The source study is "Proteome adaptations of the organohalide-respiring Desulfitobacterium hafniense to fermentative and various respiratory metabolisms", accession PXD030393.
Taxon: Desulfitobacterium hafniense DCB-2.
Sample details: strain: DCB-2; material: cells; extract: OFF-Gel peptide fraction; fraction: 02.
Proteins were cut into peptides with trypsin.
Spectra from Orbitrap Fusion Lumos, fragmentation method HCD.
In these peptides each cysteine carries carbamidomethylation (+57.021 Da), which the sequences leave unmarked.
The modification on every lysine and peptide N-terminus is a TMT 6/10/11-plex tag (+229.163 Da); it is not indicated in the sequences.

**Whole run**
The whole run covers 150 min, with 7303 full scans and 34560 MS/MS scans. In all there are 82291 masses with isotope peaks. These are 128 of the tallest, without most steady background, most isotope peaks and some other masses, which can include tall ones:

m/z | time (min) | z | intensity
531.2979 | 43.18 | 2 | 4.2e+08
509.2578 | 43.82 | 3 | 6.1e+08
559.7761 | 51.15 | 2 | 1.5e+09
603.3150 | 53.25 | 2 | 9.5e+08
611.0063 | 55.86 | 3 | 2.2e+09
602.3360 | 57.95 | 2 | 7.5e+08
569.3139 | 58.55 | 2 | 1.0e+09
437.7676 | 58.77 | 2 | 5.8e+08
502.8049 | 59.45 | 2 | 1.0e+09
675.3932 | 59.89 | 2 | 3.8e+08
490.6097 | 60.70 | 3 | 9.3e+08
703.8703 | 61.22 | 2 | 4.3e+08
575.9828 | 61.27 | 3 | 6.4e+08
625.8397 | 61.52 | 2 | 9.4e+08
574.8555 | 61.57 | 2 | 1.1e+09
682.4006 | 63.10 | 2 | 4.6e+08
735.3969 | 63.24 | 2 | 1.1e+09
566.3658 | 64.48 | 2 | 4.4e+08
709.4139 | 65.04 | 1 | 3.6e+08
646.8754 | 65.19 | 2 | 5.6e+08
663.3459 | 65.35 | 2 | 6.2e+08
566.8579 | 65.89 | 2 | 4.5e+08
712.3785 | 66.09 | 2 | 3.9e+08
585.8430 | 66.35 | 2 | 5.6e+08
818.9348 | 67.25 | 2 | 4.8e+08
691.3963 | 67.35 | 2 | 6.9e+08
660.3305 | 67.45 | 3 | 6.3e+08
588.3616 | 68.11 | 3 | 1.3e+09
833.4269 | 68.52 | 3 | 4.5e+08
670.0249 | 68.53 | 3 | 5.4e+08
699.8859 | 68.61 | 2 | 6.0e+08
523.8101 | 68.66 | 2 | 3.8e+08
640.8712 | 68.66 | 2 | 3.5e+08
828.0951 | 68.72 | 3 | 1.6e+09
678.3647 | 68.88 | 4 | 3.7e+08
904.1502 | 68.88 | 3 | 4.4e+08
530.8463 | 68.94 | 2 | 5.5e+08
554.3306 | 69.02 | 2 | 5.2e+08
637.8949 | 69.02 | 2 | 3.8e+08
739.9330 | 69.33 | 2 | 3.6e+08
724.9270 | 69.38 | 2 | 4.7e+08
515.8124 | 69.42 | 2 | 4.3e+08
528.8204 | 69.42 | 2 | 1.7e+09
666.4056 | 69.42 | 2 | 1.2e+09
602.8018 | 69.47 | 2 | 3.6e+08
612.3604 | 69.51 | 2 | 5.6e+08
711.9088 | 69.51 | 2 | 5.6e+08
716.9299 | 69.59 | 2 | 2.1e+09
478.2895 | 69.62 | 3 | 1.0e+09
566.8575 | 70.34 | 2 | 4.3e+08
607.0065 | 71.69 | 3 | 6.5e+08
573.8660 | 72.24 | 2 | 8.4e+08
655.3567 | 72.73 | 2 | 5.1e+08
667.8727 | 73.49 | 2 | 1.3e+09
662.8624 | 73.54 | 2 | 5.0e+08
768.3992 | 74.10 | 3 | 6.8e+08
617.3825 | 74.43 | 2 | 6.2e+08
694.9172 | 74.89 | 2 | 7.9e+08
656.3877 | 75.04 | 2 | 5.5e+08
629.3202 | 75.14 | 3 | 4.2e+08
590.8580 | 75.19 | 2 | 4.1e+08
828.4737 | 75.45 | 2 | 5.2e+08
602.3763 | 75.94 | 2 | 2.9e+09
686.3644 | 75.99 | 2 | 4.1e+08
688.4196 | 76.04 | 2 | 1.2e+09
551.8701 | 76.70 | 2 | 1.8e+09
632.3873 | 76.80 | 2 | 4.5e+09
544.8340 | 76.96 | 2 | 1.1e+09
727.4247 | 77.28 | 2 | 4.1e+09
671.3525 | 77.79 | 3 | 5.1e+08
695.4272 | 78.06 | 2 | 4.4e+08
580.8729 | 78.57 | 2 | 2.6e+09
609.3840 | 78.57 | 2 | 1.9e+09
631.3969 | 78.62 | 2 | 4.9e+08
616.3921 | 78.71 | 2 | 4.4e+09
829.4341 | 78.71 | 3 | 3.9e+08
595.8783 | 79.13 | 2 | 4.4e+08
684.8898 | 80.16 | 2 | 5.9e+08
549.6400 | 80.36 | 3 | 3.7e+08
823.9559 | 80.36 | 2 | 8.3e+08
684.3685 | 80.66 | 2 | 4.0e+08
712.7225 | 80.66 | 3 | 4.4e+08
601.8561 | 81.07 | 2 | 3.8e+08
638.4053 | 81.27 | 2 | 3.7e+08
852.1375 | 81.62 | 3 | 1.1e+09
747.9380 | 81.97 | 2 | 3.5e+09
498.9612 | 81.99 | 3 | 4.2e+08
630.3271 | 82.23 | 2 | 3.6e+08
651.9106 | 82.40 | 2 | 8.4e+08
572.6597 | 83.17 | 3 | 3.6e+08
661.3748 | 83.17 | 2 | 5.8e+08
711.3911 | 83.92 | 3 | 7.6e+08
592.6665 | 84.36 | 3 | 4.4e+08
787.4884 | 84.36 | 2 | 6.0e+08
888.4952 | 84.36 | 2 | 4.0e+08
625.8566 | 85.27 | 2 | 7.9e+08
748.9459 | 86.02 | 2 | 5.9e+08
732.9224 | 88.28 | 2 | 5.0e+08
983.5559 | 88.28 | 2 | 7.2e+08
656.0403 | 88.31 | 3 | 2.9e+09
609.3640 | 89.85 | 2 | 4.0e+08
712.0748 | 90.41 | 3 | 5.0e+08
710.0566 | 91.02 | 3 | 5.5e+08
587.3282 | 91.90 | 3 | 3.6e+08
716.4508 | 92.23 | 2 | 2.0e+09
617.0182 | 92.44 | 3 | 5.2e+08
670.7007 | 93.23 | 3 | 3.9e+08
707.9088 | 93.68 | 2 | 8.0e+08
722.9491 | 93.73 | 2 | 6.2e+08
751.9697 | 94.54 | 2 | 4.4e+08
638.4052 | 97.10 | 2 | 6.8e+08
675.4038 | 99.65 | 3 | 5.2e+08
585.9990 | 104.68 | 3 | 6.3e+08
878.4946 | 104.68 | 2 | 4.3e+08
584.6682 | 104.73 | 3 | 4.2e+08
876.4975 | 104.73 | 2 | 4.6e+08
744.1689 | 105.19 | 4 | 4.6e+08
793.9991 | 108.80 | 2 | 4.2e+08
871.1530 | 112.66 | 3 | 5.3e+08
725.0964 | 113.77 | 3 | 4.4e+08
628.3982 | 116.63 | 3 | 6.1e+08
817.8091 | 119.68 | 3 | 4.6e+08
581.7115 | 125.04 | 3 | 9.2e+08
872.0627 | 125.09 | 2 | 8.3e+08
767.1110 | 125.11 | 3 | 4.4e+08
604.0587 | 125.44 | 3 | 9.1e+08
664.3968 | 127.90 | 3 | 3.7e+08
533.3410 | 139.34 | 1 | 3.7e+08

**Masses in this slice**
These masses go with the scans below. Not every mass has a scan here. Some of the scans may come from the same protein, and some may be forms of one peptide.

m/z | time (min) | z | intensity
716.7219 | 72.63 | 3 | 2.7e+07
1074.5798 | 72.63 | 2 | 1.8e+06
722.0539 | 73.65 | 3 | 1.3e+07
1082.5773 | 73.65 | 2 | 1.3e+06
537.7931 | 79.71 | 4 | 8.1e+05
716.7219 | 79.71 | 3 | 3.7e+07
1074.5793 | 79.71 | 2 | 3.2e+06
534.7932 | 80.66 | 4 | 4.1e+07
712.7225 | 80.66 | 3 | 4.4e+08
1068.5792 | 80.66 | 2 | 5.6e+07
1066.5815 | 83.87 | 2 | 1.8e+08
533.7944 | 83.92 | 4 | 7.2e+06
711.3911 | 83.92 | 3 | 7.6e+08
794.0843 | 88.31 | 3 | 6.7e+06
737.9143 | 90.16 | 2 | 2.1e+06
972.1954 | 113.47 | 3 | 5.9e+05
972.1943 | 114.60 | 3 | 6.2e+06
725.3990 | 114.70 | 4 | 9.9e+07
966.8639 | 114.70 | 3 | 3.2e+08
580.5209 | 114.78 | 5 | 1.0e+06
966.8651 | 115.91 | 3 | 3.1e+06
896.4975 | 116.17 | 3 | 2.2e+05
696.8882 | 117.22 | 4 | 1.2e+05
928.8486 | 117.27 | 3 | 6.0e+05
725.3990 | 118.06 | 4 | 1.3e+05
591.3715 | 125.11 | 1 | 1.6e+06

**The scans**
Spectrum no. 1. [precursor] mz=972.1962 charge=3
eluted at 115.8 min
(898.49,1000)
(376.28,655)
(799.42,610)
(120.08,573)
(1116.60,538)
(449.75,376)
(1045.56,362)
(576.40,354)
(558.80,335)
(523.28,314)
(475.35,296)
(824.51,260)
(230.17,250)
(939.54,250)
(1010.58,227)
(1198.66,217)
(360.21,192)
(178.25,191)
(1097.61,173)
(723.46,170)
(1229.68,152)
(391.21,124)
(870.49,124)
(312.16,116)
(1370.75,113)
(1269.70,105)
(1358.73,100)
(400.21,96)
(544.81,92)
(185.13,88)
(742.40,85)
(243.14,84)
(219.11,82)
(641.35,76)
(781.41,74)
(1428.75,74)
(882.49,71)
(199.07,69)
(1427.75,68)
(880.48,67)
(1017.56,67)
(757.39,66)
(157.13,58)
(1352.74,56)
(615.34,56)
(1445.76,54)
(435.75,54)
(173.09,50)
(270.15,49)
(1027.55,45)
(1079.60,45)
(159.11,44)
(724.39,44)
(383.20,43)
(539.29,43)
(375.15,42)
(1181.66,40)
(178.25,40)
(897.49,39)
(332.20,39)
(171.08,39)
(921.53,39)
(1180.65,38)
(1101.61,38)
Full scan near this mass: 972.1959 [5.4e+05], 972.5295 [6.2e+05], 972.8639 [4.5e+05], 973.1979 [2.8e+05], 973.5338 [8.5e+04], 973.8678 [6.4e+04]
Identified fragments: imm. F (120.08); int(AL-CO) (157.13); int(TA) (173.09); int(AL) (185.13); int(FA) (219.11); intact tag (230.17); int(LE) (243.14); int(FAL) (332.20); int(TSAD) (375.15); y1 (376.28); y2 (475.35); y3 (576.40); b4 (641.35); y4 (723.46); b5-H2O (724.39); b5 (742.40); b6-H2O (781.41); b6 (799.42); y5 (824.51); a7 (870.49); b7-H2O (880.48); b7 (898.49); y6-H2O (921.53); y6 (939.54); y7 (1010.58); a8 (1017.56); b8-H2O (1027.55); b8 (1045.56); y8-H2O (1079.60); y8 (1097.61); b9 (1116.60); y9-H2O (1180.65); y9-H2O isotope (1181.66); y9 (1198.66); b10 (1229.68); y10 (1269.70); y11-H2O (1352.74); b11 (1358.73); y11 (1370.75); b12-H2O (1427.75); b12-H2O isotope (1428.75); b12 (1445.76)
Candidate: NP(+15.99)PSTGVFALESVTATSADTFTVK
Assignment confidence: 20%
Close rivals: NPP(+15.99)STGVFALESVTATSADTFTVK (20%)
These differ only in where the modification sits.
Protein: Putative cell wall binding repeat 2-containing protein (Dhaf_4483, B8FWI6), if the peptide is right

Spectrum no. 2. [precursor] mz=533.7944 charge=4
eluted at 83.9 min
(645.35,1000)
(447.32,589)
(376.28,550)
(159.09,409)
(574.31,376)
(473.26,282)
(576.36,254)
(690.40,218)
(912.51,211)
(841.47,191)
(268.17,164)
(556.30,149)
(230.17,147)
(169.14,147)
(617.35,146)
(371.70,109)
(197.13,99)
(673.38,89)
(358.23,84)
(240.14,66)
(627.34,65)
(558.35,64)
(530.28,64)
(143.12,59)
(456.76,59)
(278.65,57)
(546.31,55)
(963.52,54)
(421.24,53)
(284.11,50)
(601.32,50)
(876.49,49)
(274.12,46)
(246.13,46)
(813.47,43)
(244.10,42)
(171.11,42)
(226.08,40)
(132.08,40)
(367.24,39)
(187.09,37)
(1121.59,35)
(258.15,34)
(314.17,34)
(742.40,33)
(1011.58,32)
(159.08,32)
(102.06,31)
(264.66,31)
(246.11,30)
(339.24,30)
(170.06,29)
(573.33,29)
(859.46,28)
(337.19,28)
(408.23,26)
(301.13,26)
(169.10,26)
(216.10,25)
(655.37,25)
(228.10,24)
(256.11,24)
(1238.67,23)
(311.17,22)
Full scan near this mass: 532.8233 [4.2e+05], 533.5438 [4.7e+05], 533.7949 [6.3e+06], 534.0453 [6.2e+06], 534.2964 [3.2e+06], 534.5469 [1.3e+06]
Identified fragments: imm. E (102.06); int(VA-CO) (143.12); int(SA) (159.08); imm. W (159.09); int(AP) (169.10); int(PV-CO) (169.14); int(VA) (171.11); int(PV) (197.13); int(NE-CO) (216.10); int(NE-H2O) (226.08); int(SAS-H2O) (228.10); intact tag (230.17); int(AVS-H2O) (240.14); int(NE) (244.10); int(SAS) (246.11); int(SW-CO) (246.13); int(SW-H2O) (256.11); int(AVS) (258.15); int(APV) (268.17); int(SW) (274.12); int(WN) (301.13); y4-NH3^2 (337.19); b1 (358.23); int(PVAV) (367.24); y1 (376.28); y2 (447.32); b2 (473.26); a3 (546.31); b3-H2O (556.30); y3-H2O (558.35); b3 (574.31); y3 (576.36); a4 (617.35); b4-H2O (627.34); b4 (645.35); y4-NH3 (673.38); y4 (690.40); b5 (742.40); a6 (813.47); b6 (841.47); y5-NH3 (859.46); y5 (876.49); b7 (912.51); y6 (963.52); b8 (1011.58); y8 (1121.59); b11-H2O (1238.67)
Candidate: QDTAPVAVSASWNEAK
Assignment confidence: 99%
Protein: Putative cell wall binding repeat 2-containing protein (Dhaf_4483, B8FWI6)

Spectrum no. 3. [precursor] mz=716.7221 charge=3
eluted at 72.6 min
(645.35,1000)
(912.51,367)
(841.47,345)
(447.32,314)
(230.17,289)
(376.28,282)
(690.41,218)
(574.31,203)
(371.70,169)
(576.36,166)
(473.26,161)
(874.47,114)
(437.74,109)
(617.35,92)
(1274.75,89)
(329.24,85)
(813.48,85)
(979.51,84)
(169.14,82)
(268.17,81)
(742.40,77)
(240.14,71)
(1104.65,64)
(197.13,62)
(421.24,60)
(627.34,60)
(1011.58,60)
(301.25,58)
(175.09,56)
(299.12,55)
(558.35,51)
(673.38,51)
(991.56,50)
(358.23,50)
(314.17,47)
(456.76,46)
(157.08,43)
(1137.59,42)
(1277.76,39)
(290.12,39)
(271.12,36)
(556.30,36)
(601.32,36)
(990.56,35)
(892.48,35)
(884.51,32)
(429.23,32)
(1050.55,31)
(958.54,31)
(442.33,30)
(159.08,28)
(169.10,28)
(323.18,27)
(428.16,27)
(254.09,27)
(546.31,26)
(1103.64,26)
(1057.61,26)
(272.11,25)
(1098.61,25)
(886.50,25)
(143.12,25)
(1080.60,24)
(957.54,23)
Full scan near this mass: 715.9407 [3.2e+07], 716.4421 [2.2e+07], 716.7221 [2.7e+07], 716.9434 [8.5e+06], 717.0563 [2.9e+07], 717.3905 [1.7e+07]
Relative to scan 2, this peptide measures about 16.00 Da heavier. Recurring here: scan 2's b5, b6, b7, b8, y1, y2, y3 and y4. Moved by the same mass: that scan's y5 to 892.48, y6 to 979.51, y8 to 1137.59.
Identified fragments: int(SA) (159.08); int(AP) (169.10); int(PV-CO) (169.14); int(PV) (197.13); intact tag (230.17); int(APV) (268.17); int(SW(+15.99)-H2O) (272.11); int(SW(+15.99)) (290.12); b1 (358.23); y1 (376.28); y5-H2O^2 (437.74); y2 (447.32); b2 (473.26); a3 (546.31); b3-H2O (556.30); y3-H2O (558.35); b3 (574.31); y3 (576.36); a4 (617.35); b4-H2O (627.34); b4 (645.35); y4-NH3 (673.38); y4 (690.41); b5 (742.40); a6 (813.48); b6 (841.47); y5-H2O (874.47); a7 (884.51); y5 (892.48); b7 (912.51); y6 (979.51); b8 (1011.58); y7 (1050.55); b9-H2O (1080.60); b9 (1098.61); y8 (1137.59)
Candidate: QDTAPVAVSASW(+15.99)NEAK
Assignment confidence: 90%
Protein: Putative cell wall binding repeat 2-containing protein (Dhaf_4483, B8FWI6)

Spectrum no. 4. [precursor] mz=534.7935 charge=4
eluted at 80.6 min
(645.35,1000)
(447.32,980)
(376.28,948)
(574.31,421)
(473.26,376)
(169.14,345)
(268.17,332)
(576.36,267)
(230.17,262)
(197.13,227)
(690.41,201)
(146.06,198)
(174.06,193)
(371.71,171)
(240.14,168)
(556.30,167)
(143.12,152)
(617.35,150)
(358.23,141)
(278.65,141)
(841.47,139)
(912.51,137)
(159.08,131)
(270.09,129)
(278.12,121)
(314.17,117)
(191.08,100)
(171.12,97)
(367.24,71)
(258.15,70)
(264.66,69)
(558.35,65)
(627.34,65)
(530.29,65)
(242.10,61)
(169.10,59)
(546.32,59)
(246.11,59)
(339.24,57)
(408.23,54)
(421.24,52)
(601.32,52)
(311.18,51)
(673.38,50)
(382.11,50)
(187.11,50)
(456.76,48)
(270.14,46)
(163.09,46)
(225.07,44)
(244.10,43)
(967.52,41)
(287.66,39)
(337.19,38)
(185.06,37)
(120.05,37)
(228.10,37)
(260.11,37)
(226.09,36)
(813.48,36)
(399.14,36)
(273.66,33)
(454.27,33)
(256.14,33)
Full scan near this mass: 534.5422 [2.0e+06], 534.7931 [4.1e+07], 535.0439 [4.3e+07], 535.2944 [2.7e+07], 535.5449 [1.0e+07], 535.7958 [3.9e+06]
Compared with scan 2, this peptide measures about 4.00 Da heavier. The peaks in common include scan 2's b3, b4, b6, b7, y1, y2, y3 and y4. Moved by the same mass: scan 2's y6 to 967.52.
Identified fragments: int(VA-CO) (143.12); int(SA) (159.08); int(AP) (169.10); int(PV-CO) (169.14); int(VA) (171.12); int(VS) (187.11); int(PV) (197.13); int(NE-H2O) (226.09); int(SAS-H2O) (228.10); intact tag (230.17); int(AVS-H2O) (240.14); int(NE) (244.10); int(SAS) (246.11); int(AVS) (258.15); int(SW(+3.99)-H2O) (260.11); int(APV) (268.17); int(SW(+3.99)) (278.12); y4-NH3^2 (337.19); b1 (358.23); int(PVAV) (367.24); y1 (376.28); y2 (447.32); int(PVAVS) (454.27); b2 (473.26); a3 (546.32); b3-H2O (556.30); y3-H2O (558.35); b3 (574.31); y3 (576.36); a4 (617.35); b4-H2O (627.34); b4 (645.35); y4-NH3 (673.38); y4 (690.41); a6 (813.48); b6 (841.47); b7 (912.51); y6 (967.52)
Candidate: QDTAPVAVSASW(+3.99)NEAK
Assignment confidence: 85%
Protein: Putative cell wall binding repeat 2-containing protein (Dhaf_4483, B8FWI6)

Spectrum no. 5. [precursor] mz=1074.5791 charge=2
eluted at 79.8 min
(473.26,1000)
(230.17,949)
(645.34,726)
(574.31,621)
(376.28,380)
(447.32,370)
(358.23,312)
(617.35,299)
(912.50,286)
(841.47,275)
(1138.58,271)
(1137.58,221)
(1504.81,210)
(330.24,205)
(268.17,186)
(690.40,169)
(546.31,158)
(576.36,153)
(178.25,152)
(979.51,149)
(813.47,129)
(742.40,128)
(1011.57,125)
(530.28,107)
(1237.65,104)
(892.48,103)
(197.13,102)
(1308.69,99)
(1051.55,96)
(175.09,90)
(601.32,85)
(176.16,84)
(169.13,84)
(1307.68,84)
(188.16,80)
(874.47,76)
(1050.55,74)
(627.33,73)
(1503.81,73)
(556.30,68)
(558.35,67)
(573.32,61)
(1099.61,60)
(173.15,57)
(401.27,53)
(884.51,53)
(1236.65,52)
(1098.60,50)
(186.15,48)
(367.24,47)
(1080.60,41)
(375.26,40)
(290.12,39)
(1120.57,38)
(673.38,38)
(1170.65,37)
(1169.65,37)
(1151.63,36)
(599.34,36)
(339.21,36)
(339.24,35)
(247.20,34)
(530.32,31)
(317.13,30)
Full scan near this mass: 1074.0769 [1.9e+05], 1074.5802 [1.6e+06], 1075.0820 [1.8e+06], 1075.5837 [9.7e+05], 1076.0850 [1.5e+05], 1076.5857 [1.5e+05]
Same neutral mass as scan 3, at another charge, but 7 min later. The peaks in common include that scan's y1, y2, y3, y4, y5, y6, y7 and y8.
Identified fragments: int(PV-CO) (169.13); int(PV) (197.13); intact tag (230.17); int(APV) (268.17); int(SW(+15.99)) (290.12); int(W(+15.99)N) (317.13); a1 (330.24); int(APVA) (339.21); b1 (358.23); int(PVAV) (367.24); y1 (376.28); y2 (447.32); b2 (473.26); a3 (546.31); b3-H2O (556.30); y3-H2O (558.35); b3 (574.31); y3 (576.36); a4 (617.35); b4-H2O (627.33); b4 (645.34); y4-NH3 (673.38); y4 (690.40); b5 (742.40); a6 (813.47); b6 (841.47); y5-H2O (874.47); a7 (884.51); y5 (892.48); b7 (912.50); y6 (979.51); b8 (1011.57); y7 (1050.55); y7 isotope (1051.55); b9-H2O (1080.60); b9 (1098.60); b9 isotope (1099.61); y8 (1137.58); y8 isotope (1138.58); b10-H2O (1151.63); b10 (1169.65); b10 isotope (1170.65); y9 (1236.65); y10 (1307.68); y10 isotope (1308.69); y12 (1503.81)
Candidate: QDTAPVAVSASW(+15.99)NEAK
Assignment confidence: 90%
Protein: Putative cell wall binding repeat 2-containing protein (Dhaf_4483, B8FWI6)

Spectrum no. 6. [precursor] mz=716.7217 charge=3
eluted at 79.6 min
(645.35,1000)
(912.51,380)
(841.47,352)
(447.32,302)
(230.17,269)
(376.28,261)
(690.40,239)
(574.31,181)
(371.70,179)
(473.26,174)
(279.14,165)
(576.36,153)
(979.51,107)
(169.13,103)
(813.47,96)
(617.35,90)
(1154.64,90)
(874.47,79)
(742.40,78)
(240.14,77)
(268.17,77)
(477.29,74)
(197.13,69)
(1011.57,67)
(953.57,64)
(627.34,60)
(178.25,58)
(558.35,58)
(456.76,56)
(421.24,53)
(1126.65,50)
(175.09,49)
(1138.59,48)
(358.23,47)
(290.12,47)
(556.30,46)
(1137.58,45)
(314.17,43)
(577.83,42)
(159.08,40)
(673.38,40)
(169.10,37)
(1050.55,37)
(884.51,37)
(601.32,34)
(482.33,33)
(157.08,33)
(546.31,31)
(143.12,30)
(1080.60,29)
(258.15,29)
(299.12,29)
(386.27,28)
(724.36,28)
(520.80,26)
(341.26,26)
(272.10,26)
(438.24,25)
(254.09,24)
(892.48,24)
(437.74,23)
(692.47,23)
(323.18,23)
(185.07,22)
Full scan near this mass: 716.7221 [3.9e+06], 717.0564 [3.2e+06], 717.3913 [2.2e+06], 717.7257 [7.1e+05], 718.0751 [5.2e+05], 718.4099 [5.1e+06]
Same neutral mass as scan 5, at another charge and at about the same time. Shared peaks include that scan's y1, y2, y3, y4, y5, y6, y7 and y8.
Identified fragments: int(SA) (159.08); int(AP) (169.10); int(PV-CO) (169.13); int(PV) (197.13); intact tag (230.17); int(AVS-H2O) (240.14); int(AVS) (258.15); int(APV) (268.17); int(SW(+15.99)-H2O) (272.10); int(SW(+15.99)) (290.12); b1 (358.23); y1 (376.28); y5-H2O^2 (437.74); y5-H2O^2 isotope (438.24); y2 (447.32); b2 (473.26); a3 (546.31); b3-H2O (556.30); y3-H2O (558.35); b3 (574.31); y3 (576.36); a4 (617.35); b4-H2O (627.34); b4 (645.35); y4-NH3 (673.38); y4 (690.40); b5 (742.40); a6 (813.47); b6 (841.47); y5-H2O (874.47); a7 (884.51); y5 (892.48); b7 (912.51); y6 (979.51); b8 (1011.57); y7 (1050.55); b9-H2O (1080.60); y8 (1137.58); y8 isotope (1138.59)
Candidate: QDTAPVAVSASW(+15.99)NEAK
Assignment confidence: 90%
Protein: Putative cell wall binding repeat 2-containing protein (Dhaf_4483, B8FWI6)

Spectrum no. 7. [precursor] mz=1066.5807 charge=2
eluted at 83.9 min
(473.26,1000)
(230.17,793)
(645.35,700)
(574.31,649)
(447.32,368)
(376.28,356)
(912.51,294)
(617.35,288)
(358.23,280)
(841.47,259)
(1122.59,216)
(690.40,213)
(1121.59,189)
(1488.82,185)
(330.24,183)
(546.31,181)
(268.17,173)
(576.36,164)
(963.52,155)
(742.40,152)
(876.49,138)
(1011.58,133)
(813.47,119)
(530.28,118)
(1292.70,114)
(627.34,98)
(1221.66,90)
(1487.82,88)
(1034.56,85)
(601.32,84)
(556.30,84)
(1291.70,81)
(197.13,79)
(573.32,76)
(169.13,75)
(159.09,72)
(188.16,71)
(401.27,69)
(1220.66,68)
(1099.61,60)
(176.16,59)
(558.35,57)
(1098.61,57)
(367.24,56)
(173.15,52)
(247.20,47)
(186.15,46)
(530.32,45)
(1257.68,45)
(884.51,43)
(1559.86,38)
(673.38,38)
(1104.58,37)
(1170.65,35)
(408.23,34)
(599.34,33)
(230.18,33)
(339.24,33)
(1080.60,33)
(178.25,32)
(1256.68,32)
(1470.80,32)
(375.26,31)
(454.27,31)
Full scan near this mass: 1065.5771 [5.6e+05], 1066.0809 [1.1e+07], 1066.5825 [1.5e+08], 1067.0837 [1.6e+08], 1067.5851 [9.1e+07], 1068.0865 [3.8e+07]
Same neutral mass as scan 2, at another charge and at about the same time. The peaks in common include scan 2's b8, y1, y2, y3, y4, y5, y6 and y8.
Identified fragments: imm. W (159.09); int(PV-CO) (169.13); int(PV) (197.13); intact tag (230.17); int(APV) (268.17); a1 (330.24); b1 (358.23); int(PVAV) (367.24); y1 (376.28); y2 (447.32); int(PVAVS) (454.27); b2 (473.26); a3 (546.31); b3-H2O (556.30); y3-H2O (558.35); b3 (574.31); y3 (576.36); a4 (617.35); b4-H2O (627.34); b4 (645.35); y4-NH3 (673.38); y4 (690.40); b5 (742.40); a6 (813.47); b6 (841.47); y5 (876.49); a7 (884.51); b7 (912.51); y6 (963.52); b8 (1011.58); y7 (1034.56); b9-H2O (1080.60); b9 (1098.61); b9 isotope (1099.61); y8 (1121.59); y8 isotope (1122.59); y9 (1220.66); y9 isotope (1221.66); b11 (1256.68); b11 isotope (1257.68); y10 (1291.70); y10 isotope (1292.70); y12-NH3 (1470.80); y12 (1487.82)
Candidate: QDTAPVAVSASWNEAK
Assignment confidence: 99%
Protein: Putative cell wall binding repeat 2-containing protein (Dhaf_4483, B8FWI6)

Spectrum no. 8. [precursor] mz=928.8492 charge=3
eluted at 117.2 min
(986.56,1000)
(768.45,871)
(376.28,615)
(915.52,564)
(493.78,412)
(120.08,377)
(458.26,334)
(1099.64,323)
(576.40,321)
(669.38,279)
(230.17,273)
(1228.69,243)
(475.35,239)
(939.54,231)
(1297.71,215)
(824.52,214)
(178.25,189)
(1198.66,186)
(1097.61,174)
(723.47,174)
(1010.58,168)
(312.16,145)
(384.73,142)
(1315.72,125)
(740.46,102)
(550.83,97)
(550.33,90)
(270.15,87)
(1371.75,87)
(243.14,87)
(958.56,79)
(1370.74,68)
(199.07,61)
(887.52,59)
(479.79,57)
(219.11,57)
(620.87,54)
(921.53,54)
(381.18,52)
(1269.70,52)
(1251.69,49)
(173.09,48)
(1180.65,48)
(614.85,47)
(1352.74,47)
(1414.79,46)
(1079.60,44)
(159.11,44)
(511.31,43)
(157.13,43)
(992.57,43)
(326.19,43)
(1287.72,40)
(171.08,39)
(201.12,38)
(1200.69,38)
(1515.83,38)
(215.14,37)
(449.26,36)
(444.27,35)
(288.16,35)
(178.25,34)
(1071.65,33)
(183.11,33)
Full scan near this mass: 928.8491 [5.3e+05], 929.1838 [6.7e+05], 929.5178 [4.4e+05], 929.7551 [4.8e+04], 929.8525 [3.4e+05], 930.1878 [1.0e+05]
Identified fragments: imm. F (120.08); int(TA) (173.09); int(VT-H2O) (183.11); int(VT) (201.12); int(LE-CO) (215.14); int(FA) (219.11); intact tag (230.17); int(LE) (243.14); int(SVT-H2O) (270.15); int(SVT) (288.16); y1 (376.28); y2 (475.35); b3 (511.31); y3 (576.40); b5 (669.38); y4 (723.47); a6 (740.46); b6 (768.45); y5 (824.52); a7 (887.52); b7 (915.52); y6-H2O (921.53); y6 (939.54); a8 (958.56); b8 (986.56); y7-H2O (992.57); y7 (1010.58); a9 (1071.65); y8-H2O (1079.60); y8 (1097.61); b9 (1099.64); y9-H2O (1180.65); y9 (1198.66); a10 (1200.69); b10 (1228.69); y10-H2O (1251.69); y10 (1269.70); a11 (1287.72); b11-H2O (1297.71); b11 (1315.72); y11-H2O (1352.74); y11 (1370.74); y11 isotope (1371.75); b12 (1414.79); b13 (1515.83)
Candidate: PPSTGVFALESVTATSADTFTVK
Assignment confidence: 99%
Protein: Putative cell wall binding repeat 2-containing protein (Dhaf_4483, B8FWI6)

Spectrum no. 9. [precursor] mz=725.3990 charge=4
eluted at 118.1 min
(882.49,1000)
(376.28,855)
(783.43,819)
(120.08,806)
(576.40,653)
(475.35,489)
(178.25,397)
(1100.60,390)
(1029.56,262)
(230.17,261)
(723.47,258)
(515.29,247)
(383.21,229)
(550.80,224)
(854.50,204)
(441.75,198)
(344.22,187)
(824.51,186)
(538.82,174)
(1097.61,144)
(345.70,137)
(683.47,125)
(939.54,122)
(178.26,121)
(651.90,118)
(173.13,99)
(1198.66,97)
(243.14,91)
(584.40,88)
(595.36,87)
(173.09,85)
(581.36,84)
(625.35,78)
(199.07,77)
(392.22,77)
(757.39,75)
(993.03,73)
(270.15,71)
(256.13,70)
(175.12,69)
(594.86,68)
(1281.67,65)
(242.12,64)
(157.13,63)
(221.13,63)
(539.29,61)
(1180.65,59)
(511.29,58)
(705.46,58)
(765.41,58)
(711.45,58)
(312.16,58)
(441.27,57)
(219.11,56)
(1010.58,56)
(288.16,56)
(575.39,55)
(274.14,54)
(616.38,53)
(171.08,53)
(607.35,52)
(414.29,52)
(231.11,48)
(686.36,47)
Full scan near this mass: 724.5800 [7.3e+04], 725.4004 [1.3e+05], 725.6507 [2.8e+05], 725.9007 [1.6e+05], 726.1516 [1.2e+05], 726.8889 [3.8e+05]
Compared with scan 8, the neutral mass is about 114.04 Da heavier. Recurring here: scan 8's y2, y3, y4, y5, y6, y7, y8 and y9. Moved by the same mass: that scan's b3 to 625.35 (b4 here), b5 to 783.43 (b6 here), b6 to 882.49 (b7 here), b7 to 1029.56 (b8 here), b8 to 1100.60 (b9 here).
Identified fragments: imm. F (120.08); int(TA) (173.09); int(FA) (219.11); intact tag (230.17); int(LE) (243.14); int(TAT-H2O) (256.13); int(SVT-H2O) (270.15); int(TAT) (274.14); int(SVT) (288.16); b1 (344.22); y1 (376.28); b2 (441.27); y2 (475.35); int(PPSTGV) (539.29); y3 (576.40); b4-H2O (607.35); b4 (625.35); y4-H2O (705.46); y4 (723.47); b6-H2O (765.41); b6 (783.43); y5 (824.51); a7 (854.50); b7 (882.49); y6 (939.54); y7 (1010.58); b8 (1029.56); y8 (1097.61); b9 (1100.60); y9-H2O (1180.65); y9 (1198.66)
Candidate: NPPSTGVFALESVTATSADTFTVK
Assignment confidence: 99%
Protein: Putative cell wall binding repeat 2-containing protein (Dhaf_4483, B8FWI6)

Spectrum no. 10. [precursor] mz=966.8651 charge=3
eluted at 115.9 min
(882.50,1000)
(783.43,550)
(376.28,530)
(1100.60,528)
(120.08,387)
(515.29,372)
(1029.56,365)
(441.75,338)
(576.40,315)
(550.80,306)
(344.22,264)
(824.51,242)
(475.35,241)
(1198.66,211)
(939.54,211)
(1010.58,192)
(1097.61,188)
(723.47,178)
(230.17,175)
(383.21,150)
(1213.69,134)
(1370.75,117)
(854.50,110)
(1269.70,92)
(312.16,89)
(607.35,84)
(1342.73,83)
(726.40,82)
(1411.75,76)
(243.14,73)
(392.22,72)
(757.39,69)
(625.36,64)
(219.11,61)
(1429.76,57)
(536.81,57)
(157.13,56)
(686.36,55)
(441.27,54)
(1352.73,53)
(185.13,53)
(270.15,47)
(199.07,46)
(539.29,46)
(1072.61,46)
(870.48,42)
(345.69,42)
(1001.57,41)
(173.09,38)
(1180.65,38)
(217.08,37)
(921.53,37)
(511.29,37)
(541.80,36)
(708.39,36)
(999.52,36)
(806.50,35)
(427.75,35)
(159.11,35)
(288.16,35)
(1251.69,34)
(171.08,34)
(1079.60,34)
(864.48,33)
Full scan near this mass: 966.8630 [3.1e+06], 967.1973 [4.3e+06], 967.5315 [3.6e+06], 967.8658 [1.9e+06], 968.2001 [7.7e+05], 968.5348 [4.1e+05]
Same neutral mass as scan 9, at another charge, but 2 min earlier. The peaks in common include scan 9's y2, y3, y4, y5, y6, y7, y8 and y9.
Identified fragments: imm. F (120.08); int(AL-CO) (157.13); int(TA) (173.09); int(AL) (185.13); int(ES-H2O) (199.07); int(ES) (217.08); int(FA) (219.11); intact tag (230.17); int(LE) (243.14); int(SVT-H2O) (270.15); int(SVT) (288.16); b1 (344.22); y1 (376.28); b2 (441.27); y2 (475.35); int(PPSTGV) (539.29); y3 (576.40); b4-H2O (607.35); b4 (625.36); b5-H2O (708.39); y4 (723.47); b5 (726.40); b6 (783.43); y5-H2O (806.50); y5 (824.51); a7 (854.50); b7-H2O (864.48); b7 (882.50); y6-H2O (921.53); y6 (939.54); a8 (1001.57); y7 (1010.58); b8 (1029.56); a9 (1072.61); y8-H2O (1079.60); y8 (1097.61); b9 (1100.60); y9-H2O (1180.65); y9 (1198.66); b10 (1213.69); y10-H2O (1251.69); y10 (1269.70); b11 (1342.73); y11-H2O (1352.73); y11 (1370.75); b12-H2O (1411.75); b12 (1429.76)
Candidate: NPPSTGVFALESVTATSADTFTVK
Assignment confidence: 99%
Protein: Putative cell wall binding repeat 2-containing protein (Dhaf_4483, B8FWI6)

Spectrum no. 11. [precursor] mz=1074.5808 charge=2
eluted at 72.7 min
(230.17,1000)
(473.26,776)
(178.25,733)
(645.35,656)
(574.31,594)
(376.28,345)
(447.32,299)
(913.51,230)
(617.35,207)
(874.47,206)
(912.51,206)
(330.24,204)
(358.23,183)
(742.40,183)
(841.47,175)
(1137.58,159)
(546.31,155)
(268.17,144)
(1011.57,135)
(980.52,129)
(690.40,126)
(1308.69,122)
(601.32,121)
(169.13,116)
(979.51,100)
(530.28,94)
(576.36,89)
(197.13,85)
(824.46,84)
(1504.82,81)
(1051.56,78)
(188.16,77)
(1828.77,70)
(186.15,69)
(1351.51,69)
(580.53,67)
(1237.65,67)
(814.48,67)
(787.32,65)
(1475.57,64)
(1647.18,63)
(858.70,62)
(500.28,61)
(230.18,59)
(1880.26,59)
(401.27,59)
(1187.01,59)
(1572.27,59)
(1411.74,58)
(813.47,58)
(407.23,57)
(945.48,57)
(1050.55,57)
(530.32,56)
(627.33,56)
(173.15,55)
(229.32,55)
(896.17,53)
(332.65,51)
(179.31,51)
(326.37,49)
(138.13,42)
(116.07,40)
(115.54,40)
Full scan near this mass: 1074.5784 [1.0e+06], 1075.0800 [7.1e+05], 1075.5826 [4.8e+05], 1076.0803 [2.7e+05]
The same neutral mass as scan 3, in a different charge state and at about the same time. The peaks in common include scan 3's b8, y1, y2, y3, y4, y6, y7 and y8.
Identified fragments: int(PV-CO) (169.13); int(PV) (197.13); intact tag (230.17); int(APV) (268.17); a1 (330.24); b1 (358.23); y1 (376.28); y2 (447.32); b2 (473.26); a3 (546.31); b3 (574.31); y3 (576.36); a4 (617.35); b4-H2O (627.33); b4 (645.35); y4 (690.40); b5 (742.40); a6 (813.47); b6 (841.47); y5-H2O (874.47); b7 (912.51); b7 isotope (913.51); y6 (979.51); b8 (1011.57); y7 (1050.55); y8 (1137.58)
Candidate: QDTAPVAVSASW(+15.99)NEAK
Assignment confidence: 75%
Protein: Putative cell wall binding repeat 2-containing protein (Dhaf_4483, B8FWI6), if the peptide is right

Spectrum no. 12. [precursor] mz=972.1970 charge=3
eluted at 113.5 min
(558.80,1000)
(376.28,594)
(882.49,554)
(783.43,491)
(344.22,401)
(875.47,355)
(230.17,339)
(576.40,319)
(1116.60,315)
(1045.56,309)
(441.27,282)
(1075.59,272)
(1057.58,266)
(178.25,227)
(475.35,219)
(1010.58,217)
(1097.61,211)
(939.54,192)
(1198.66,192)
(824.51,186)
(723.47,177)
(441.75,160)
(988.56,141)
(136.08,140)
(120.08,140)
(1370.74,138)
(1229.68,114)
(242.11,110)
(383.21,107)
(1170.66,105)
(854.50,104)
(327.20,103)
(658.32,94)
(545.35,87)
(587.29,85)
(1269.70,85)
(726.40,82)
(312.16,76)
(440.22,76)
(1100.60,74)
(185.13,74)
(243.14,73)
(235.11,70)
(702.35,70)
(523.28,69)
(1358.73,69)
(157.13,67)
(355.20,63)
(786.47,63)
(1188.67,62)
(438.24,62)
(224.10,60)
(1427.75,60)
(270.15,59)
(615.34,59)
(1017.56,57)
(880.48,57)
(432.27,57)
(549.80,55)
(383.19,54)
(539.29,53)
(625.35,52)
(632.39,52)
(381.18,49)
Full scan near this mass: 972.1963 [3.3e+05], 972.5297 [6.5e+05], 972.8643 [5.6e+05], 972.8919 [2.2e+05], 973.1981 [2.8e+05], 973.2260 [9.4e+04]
Identified fragments: no ion series assigned
Candidate: none found

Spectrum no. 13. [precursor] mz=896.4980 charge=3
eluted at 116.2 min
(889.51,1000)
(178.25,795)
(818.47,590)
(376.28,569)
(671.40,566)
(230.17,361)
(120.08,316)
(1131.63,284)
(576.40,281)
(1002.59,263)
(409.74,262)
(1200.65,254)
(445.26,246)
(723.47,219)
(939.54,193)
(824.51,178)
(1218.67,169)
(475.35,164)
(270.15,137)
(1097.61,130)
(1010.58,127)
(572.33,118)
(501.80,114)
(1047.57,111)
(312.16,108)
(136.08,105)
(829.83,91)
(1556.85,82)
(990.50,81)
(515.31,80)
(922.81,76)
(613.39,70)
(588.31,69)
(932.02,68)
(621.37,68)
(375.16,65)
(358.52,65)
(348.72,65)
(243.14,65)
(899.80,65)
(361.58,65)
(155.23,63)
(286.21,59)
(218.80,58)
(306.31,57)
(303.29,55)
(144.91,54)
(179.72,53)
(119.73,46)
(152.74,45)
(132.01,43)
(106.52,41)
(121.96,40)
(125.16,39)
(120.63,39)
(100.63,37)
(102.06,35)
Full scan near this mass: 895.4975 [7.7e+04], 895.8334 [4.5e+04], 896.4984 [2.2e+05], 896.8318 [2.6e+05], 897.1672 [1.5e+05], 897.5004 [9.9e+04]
Against scan 8, this peptide measures about 97.05 Da lighter. The peaks in common include scan 8's y1, y2, y3, y4, y5, y6, y7 and y8. Moved by the same mass: scan 8's b5 to 572.33 (b4 here), b6 to 671.40 (b5 here), b7 to 818.47 (b6 here), b8 to 889.51 (b7 here), b9 to 1002.59 (b8 here).
Identified fragments: imm. E (102.06); imm. F (120.08); intact tag (230.17); int(LE) (243.14); int(TSAD) (375.16); y1 (376.28); y2 (475.35); b3 (515.31); b4 (572.33); y3 (576.40); b5 (671.40); y4 (723.47); b6 (818.47); y5 (824.51); b7 (889.51); y6 (939.54); b8 (1002.59); y7 (1010.58); y8 (1097.61); b9 (1131.63); b10-H2O (1200.65); b10 (1218.67); y13 (1556.85)
Candidate: PSTGVFALESVTATSADTFTVK
Assignment confidence: 99%
Protein: Putative cell wall binding repeat 2-containing protein (Dhaf_4483, B8FWI6)

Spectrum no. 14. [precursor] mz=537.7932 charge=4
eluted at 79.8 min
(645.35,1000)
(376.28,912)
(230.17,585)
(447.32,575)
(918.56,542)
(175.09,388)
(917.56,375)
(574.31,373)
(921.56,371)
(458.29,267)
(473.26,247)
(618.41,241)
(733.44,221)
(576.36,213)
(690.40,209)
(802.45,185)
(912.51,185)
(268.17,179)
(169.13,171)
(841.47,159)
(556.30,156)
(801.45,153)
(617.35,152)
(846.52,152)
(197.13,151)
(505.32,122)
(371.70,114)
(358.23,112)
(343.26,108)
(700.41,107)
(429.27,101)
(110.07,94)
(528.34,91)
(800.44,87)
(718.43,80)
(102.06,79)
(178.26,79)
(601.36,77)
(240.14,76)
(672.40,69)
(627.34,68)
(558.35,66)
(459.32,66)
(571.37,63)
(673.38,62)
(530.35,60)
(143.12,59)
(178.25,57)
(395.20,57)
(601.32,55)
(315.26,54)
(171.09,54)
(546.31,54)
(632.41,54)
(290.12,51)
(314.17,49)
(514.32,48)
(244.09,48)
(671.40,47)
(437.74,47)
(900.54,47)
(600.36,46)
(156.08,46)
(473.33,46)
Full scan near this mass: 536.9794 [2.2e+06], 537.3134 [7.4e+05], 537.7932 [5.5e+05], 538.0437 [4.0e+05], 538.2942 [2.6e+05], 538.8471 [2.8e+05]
The same neutral mass as scan 5, in a different charge state and at about the same time. Recurring here: that scan's b3, b4, b6, b7, y1, y2, y3 and y4.
Identified fragments: imm. E (102.06); int(PV-CO) (169.13); int(PV) (197.13); intact tag (230.17); int(NE) (244.09); int(APV) (268.17); int(SW(+15.99)) (290.12); b1 (358.23); y1 (376.28); y5-H2O^2 (437.74); y2 (447.32); b2 (473.26); a3 (546.31); b3-H2O (556.30); y3-H2O (558.35); b3 (574.31); y3 (576.36); a4 (617.35); b4-H2O (627.34); b4 (645.35); y4-NH3 (673.38); y4 (690.40); b6 (841.47); b7 (912.51)
Candidate: QDTAPVAVSASW(+15.99)NEAK
Assignment confidence: 70%
Protein: Putative cell wall binding repeat 2-containing protein (Dhaf_4483, B8FWI6), if the peptide is right

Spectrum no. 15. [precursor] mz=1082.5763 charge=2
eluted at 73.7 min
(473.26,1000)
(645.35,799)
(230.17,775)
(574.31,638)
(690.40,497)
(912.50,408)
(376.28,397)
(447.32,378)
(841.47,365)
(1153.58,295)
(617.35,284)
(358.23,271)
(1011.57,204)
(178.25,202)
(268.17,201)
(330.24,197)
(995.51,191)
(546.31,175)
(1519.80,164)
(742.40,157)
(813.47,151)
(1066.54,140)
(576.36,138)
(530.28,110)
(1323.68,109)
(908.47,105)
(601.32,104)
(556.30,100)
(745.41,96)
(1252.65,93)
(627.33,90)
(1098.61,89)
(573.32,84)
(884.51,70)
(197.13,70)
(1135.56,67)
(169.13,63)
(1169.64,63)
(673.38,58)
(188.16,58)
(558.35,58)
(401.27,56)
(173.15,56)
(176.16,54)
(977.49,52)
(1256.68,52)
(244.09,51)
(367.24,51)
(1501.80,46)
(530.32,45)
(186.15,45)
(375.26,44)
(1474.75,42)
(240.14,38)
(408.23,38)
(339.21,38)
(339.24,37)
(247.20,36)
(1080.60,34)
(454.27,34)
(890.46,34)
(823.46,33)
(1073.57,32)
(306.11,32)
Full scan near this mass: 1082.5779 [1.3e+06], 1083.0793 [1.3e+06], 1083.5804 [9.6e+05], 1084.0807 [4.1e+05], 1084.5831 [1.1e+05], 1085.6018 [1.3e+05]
Against scan 2, this peptide measures about 31.99 Da heavier. The peaks in common include scan 2's b5, b6, b7, b8, y1, y2, y3 and y4. Moved by the same mass: that scan's y5 to 908.47, y6 to 995.51, y8 to 1153.58.
Identified fragments: int(PV-CO) (169.13); int(PV) (197.13); intact tag (230.17); int(NE) (244.09); int(APV) (268.17); int(SW(+31.99)) (306.11); a1 (330.24); int(APVA) (339.21); b1 (358.23); int(PVAV) (367.24); y1 (376.28); y2 (447.32); int(PVAVS) (454.27); b2 (473.26); a3 (546.31); b3-H2O (556.30); y3-H2O (558.35); b3 (574.31); y3 (576.36); a4 (617.35); b4-H2O (627.33); b4 (645.35); y4-NH3 (673.38); y4 (690.40); b5 (742.40); a6 (813.47); b6-H2O (823.46); b6 (841.47); a7 (884.51); y5-H2O (890.46); y5 (908.47); b7 (912.50); y6-H2O (977.49); y6 (995.51); b8 (1011.57); y7 (1066.54); prec-H2O^2 (1073.57); b9-H2O (1080.60); b9 (1098.61); y8-H2O (1135.56); y8 (1153.58); b10 (1169.64); y9 (1252.65); b11 (1256.68); y10 (1323.68); b12 (1474.75); y12-H2O (1501.80); y12 (1519.80)
Candidate: QDTAPVAVSASW(+31.99)NEAK
Assignment confidence: 90%
Protein: Putative cell wall binding repeat 2-containing protein (Dhaf_4483, B8FWI6)

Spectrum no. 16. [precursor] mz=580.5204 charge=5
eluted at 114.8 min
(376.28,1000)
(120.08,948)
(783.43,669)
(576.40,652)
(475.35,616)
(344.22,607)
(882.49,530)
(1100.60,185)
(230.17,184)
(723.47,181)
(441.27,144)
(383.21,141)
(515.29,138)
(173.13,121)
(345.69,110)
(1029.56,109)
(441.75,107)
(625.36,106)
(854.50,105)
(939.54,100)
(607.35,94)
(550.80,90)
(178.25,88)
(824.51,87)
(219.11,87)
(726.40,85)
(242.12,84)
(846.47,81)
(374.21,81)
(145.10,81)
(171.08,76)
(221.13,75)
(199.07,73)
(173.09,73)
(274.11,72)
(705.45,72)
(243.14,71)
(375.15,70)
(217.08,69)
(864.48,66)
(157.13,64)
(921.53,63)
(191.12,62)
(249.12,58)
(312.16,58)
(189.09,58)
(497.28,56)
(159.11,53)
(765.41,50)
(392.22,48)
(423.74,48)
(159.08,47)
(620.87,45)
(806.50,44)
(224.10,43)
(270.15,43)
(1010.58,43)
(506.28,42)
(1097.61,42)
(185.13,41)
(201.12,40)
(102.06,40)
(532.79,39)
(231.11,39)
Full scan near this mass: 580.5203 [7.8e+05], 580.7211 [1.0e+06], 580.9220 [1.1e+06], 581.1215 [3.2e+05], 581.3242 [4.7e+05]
Same neutral mass as scan 9, in a different charge state, but 3 min earlier. Shared peaks include that scan's y1, y2, y3, y4, y5, y6, y7 and y8.
Identified fragments: imm. E (102.06); imm. F (120.08); int(TA-CO) (145.10); int(AL-CO) (157.13); int(TG) (159.08); int(ST-H2O) (171.08); int(TA) (173.09); int(VT-CO) (173.13); int(AL) (185.13); int(ST) (189.09); int(FA-CO) (191.12); int(ES-H2O) (199.07); int(VT) (201.12); int(ES) (217.08); int(FA) (219.11); int(TF-CO) (221.13); intact tag (230.17); int(TF-H2O) (231.11); int(LE) (243.14); int(TF) (249.12); int(SAD) (274.11); b1 (344.22); int(TSAD) (375.15); y1 (376.28); b2 (441.27); y2 (475.35); y7-NH3^2 (497.28); y3 (576.40); b4-H2O (607.35); b4 (625.36); y4-H2O (705.45); y4 (723.47); b5 (726.40); b6-H2O (765.41); b6 (783.43); y5-H2O (806.50); y5 (824.51); a7 (854.50); b7-H2O (864.48); b7 (882.49); y6-H2O (921.53); y6 (939.54); y7 (1010.58); b8 (1029.56); y8 (1097.61); b9 (1100.60)
Candidate: NPPSTGVFALESVTATSADTFTVK
Assignment confidence: 99%
Protein: Putative cell wall binding repeat 2-containing protein (Dhaf_4483, B8FWI6)

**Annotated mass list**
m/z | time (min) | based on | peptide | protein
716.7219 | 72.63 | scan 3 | QDTAPVAVSASW(+15.99)NEAK | Putative cell wall binding repeat 2-containing protein (B8FWI6)
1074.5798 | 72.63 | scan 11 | QDTAPVAVSASW(+15.99)NEAK (uncertain) | Putative cell wall binding repeat 2-containing protein (B8FWI6), if the peptide is right
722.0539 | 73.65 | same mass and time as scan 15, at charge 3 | QDTAPVAVSASW(+31.99)NEAK | Putative cell wall binding repeat 2-containing protein (B8FWI6)
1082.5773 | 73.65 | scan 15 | QDTAPVAVSASW(+31.99)NEAK | Putative cell wall binding repeat 2-containing protein (B8FWI6)
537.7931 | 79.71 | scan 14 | QDTAPVAVSASW(+15.99)NEAK (uncertain) | Putative cell wall binding repeat 2-containing protein (B8FWI6), if the peptide is right
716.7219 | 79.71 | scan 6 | QDTAPVAVSASW(+15.99)NEAK | Putative cell wall binding repeat 2-containing protein (B8FWI6)
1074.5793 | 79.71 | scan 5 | QDTAPVAVSASW(+15.99)NEAK | Putative cell wall binding repeat 2-containing protein (B8FWI6)
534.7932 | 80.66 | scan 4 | QDTAPVAVSASW(+3.99)NEAK | Putative cell wall binding repeat 2-containing protein (B8FWI6)
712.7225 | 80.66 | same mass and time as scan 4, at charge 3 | QDTAPVAVSASW(+3.99)NEAK | Putative cell wall binding repeat 2-containing protein (B8FWI6)
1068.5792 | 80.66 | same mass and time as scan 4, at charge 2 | QDTAPVAVSASW(+3.99)NEAK | Putative cell wall binding repeat 2-containing protein (B8FWI6)
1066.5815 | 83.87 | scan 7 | QDTAPVAVSASWNEAK | Putative cell wall binding repeat 2-containing protein (B8FWI6)
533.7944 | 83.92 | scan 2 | QDTAPVAVSASWNEAK | Putative cell wall binding repeat 2-containing protein (B8FWI6)
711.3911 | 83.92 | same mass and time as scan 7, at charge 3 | QDTAPVAVSASWNEAK | Putative cell wall binding repeat 2-containing protein (B8FWI6)
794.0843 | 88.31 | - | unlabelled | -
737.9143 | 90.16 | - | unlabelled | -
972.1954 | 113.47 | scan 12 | unlabelled | -
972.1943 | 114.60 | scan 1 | NP(+15.99)PSTGVFALESVTATSADTFTVK (only a guess) | Putative cell wall binding repeat 2-containing protein (B8FWI6), if the peptide is right
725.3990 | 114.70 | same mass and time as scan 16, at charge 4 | NPPSTGVFALESVTATSADTFTVK | Putative cell wall binding repeat 2-containing protein (B8FWI6)
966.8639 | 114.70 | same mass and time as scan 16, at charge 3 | NPPSTGVFALESVTATSADTFTVK | Putative cell wall binding repeat 2-containing protein (B8FWI6)
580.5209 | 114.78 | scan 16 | NPPSTGVFALESVTATSADTFTVK | Putative cell wall binding repeat 2-containing protein (B8FWI6)
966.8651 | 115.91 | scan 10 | NPPSTGVFALESVTATSADTFTVK | Putative cell wall binding repeat 2-containing protein (B8FWI6)
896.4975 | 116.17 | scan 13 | PSTGVFALESVTATSADTFTVK | Putative cell wall binding repeat 2-containing protein (B8FWI6)
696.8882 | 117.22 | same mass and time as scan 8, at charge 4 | PPSTGVFALESVTATSADTFTVK | Putative cell wall binding repeat 2-containing protein (B8FWI6)
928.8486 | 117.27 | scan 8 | PPSTGVFALESVTATSADTFTVK | Putative cell wall binding repeat 2-containing protein (B8FWI6)
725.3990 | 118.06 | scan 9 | NPPSTGVFALESVTATSADTFTVK | Putative cell wall binding repeat 2-containing protein (B8FWI6)
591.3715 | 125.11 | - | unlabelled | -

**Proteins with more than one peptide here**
- Scans 2, 3, 4, 5, 6, 7, 8, 9, 10, 13, 15 and 16: 4 peptides of Putative cell wall binding repeat 2-containing protein (Dhaf_4483, B8FWI6). These scans cover residues 303-326 and 343-358 of its 1135 residues. Scans 1, 11 and 14 may belong here too.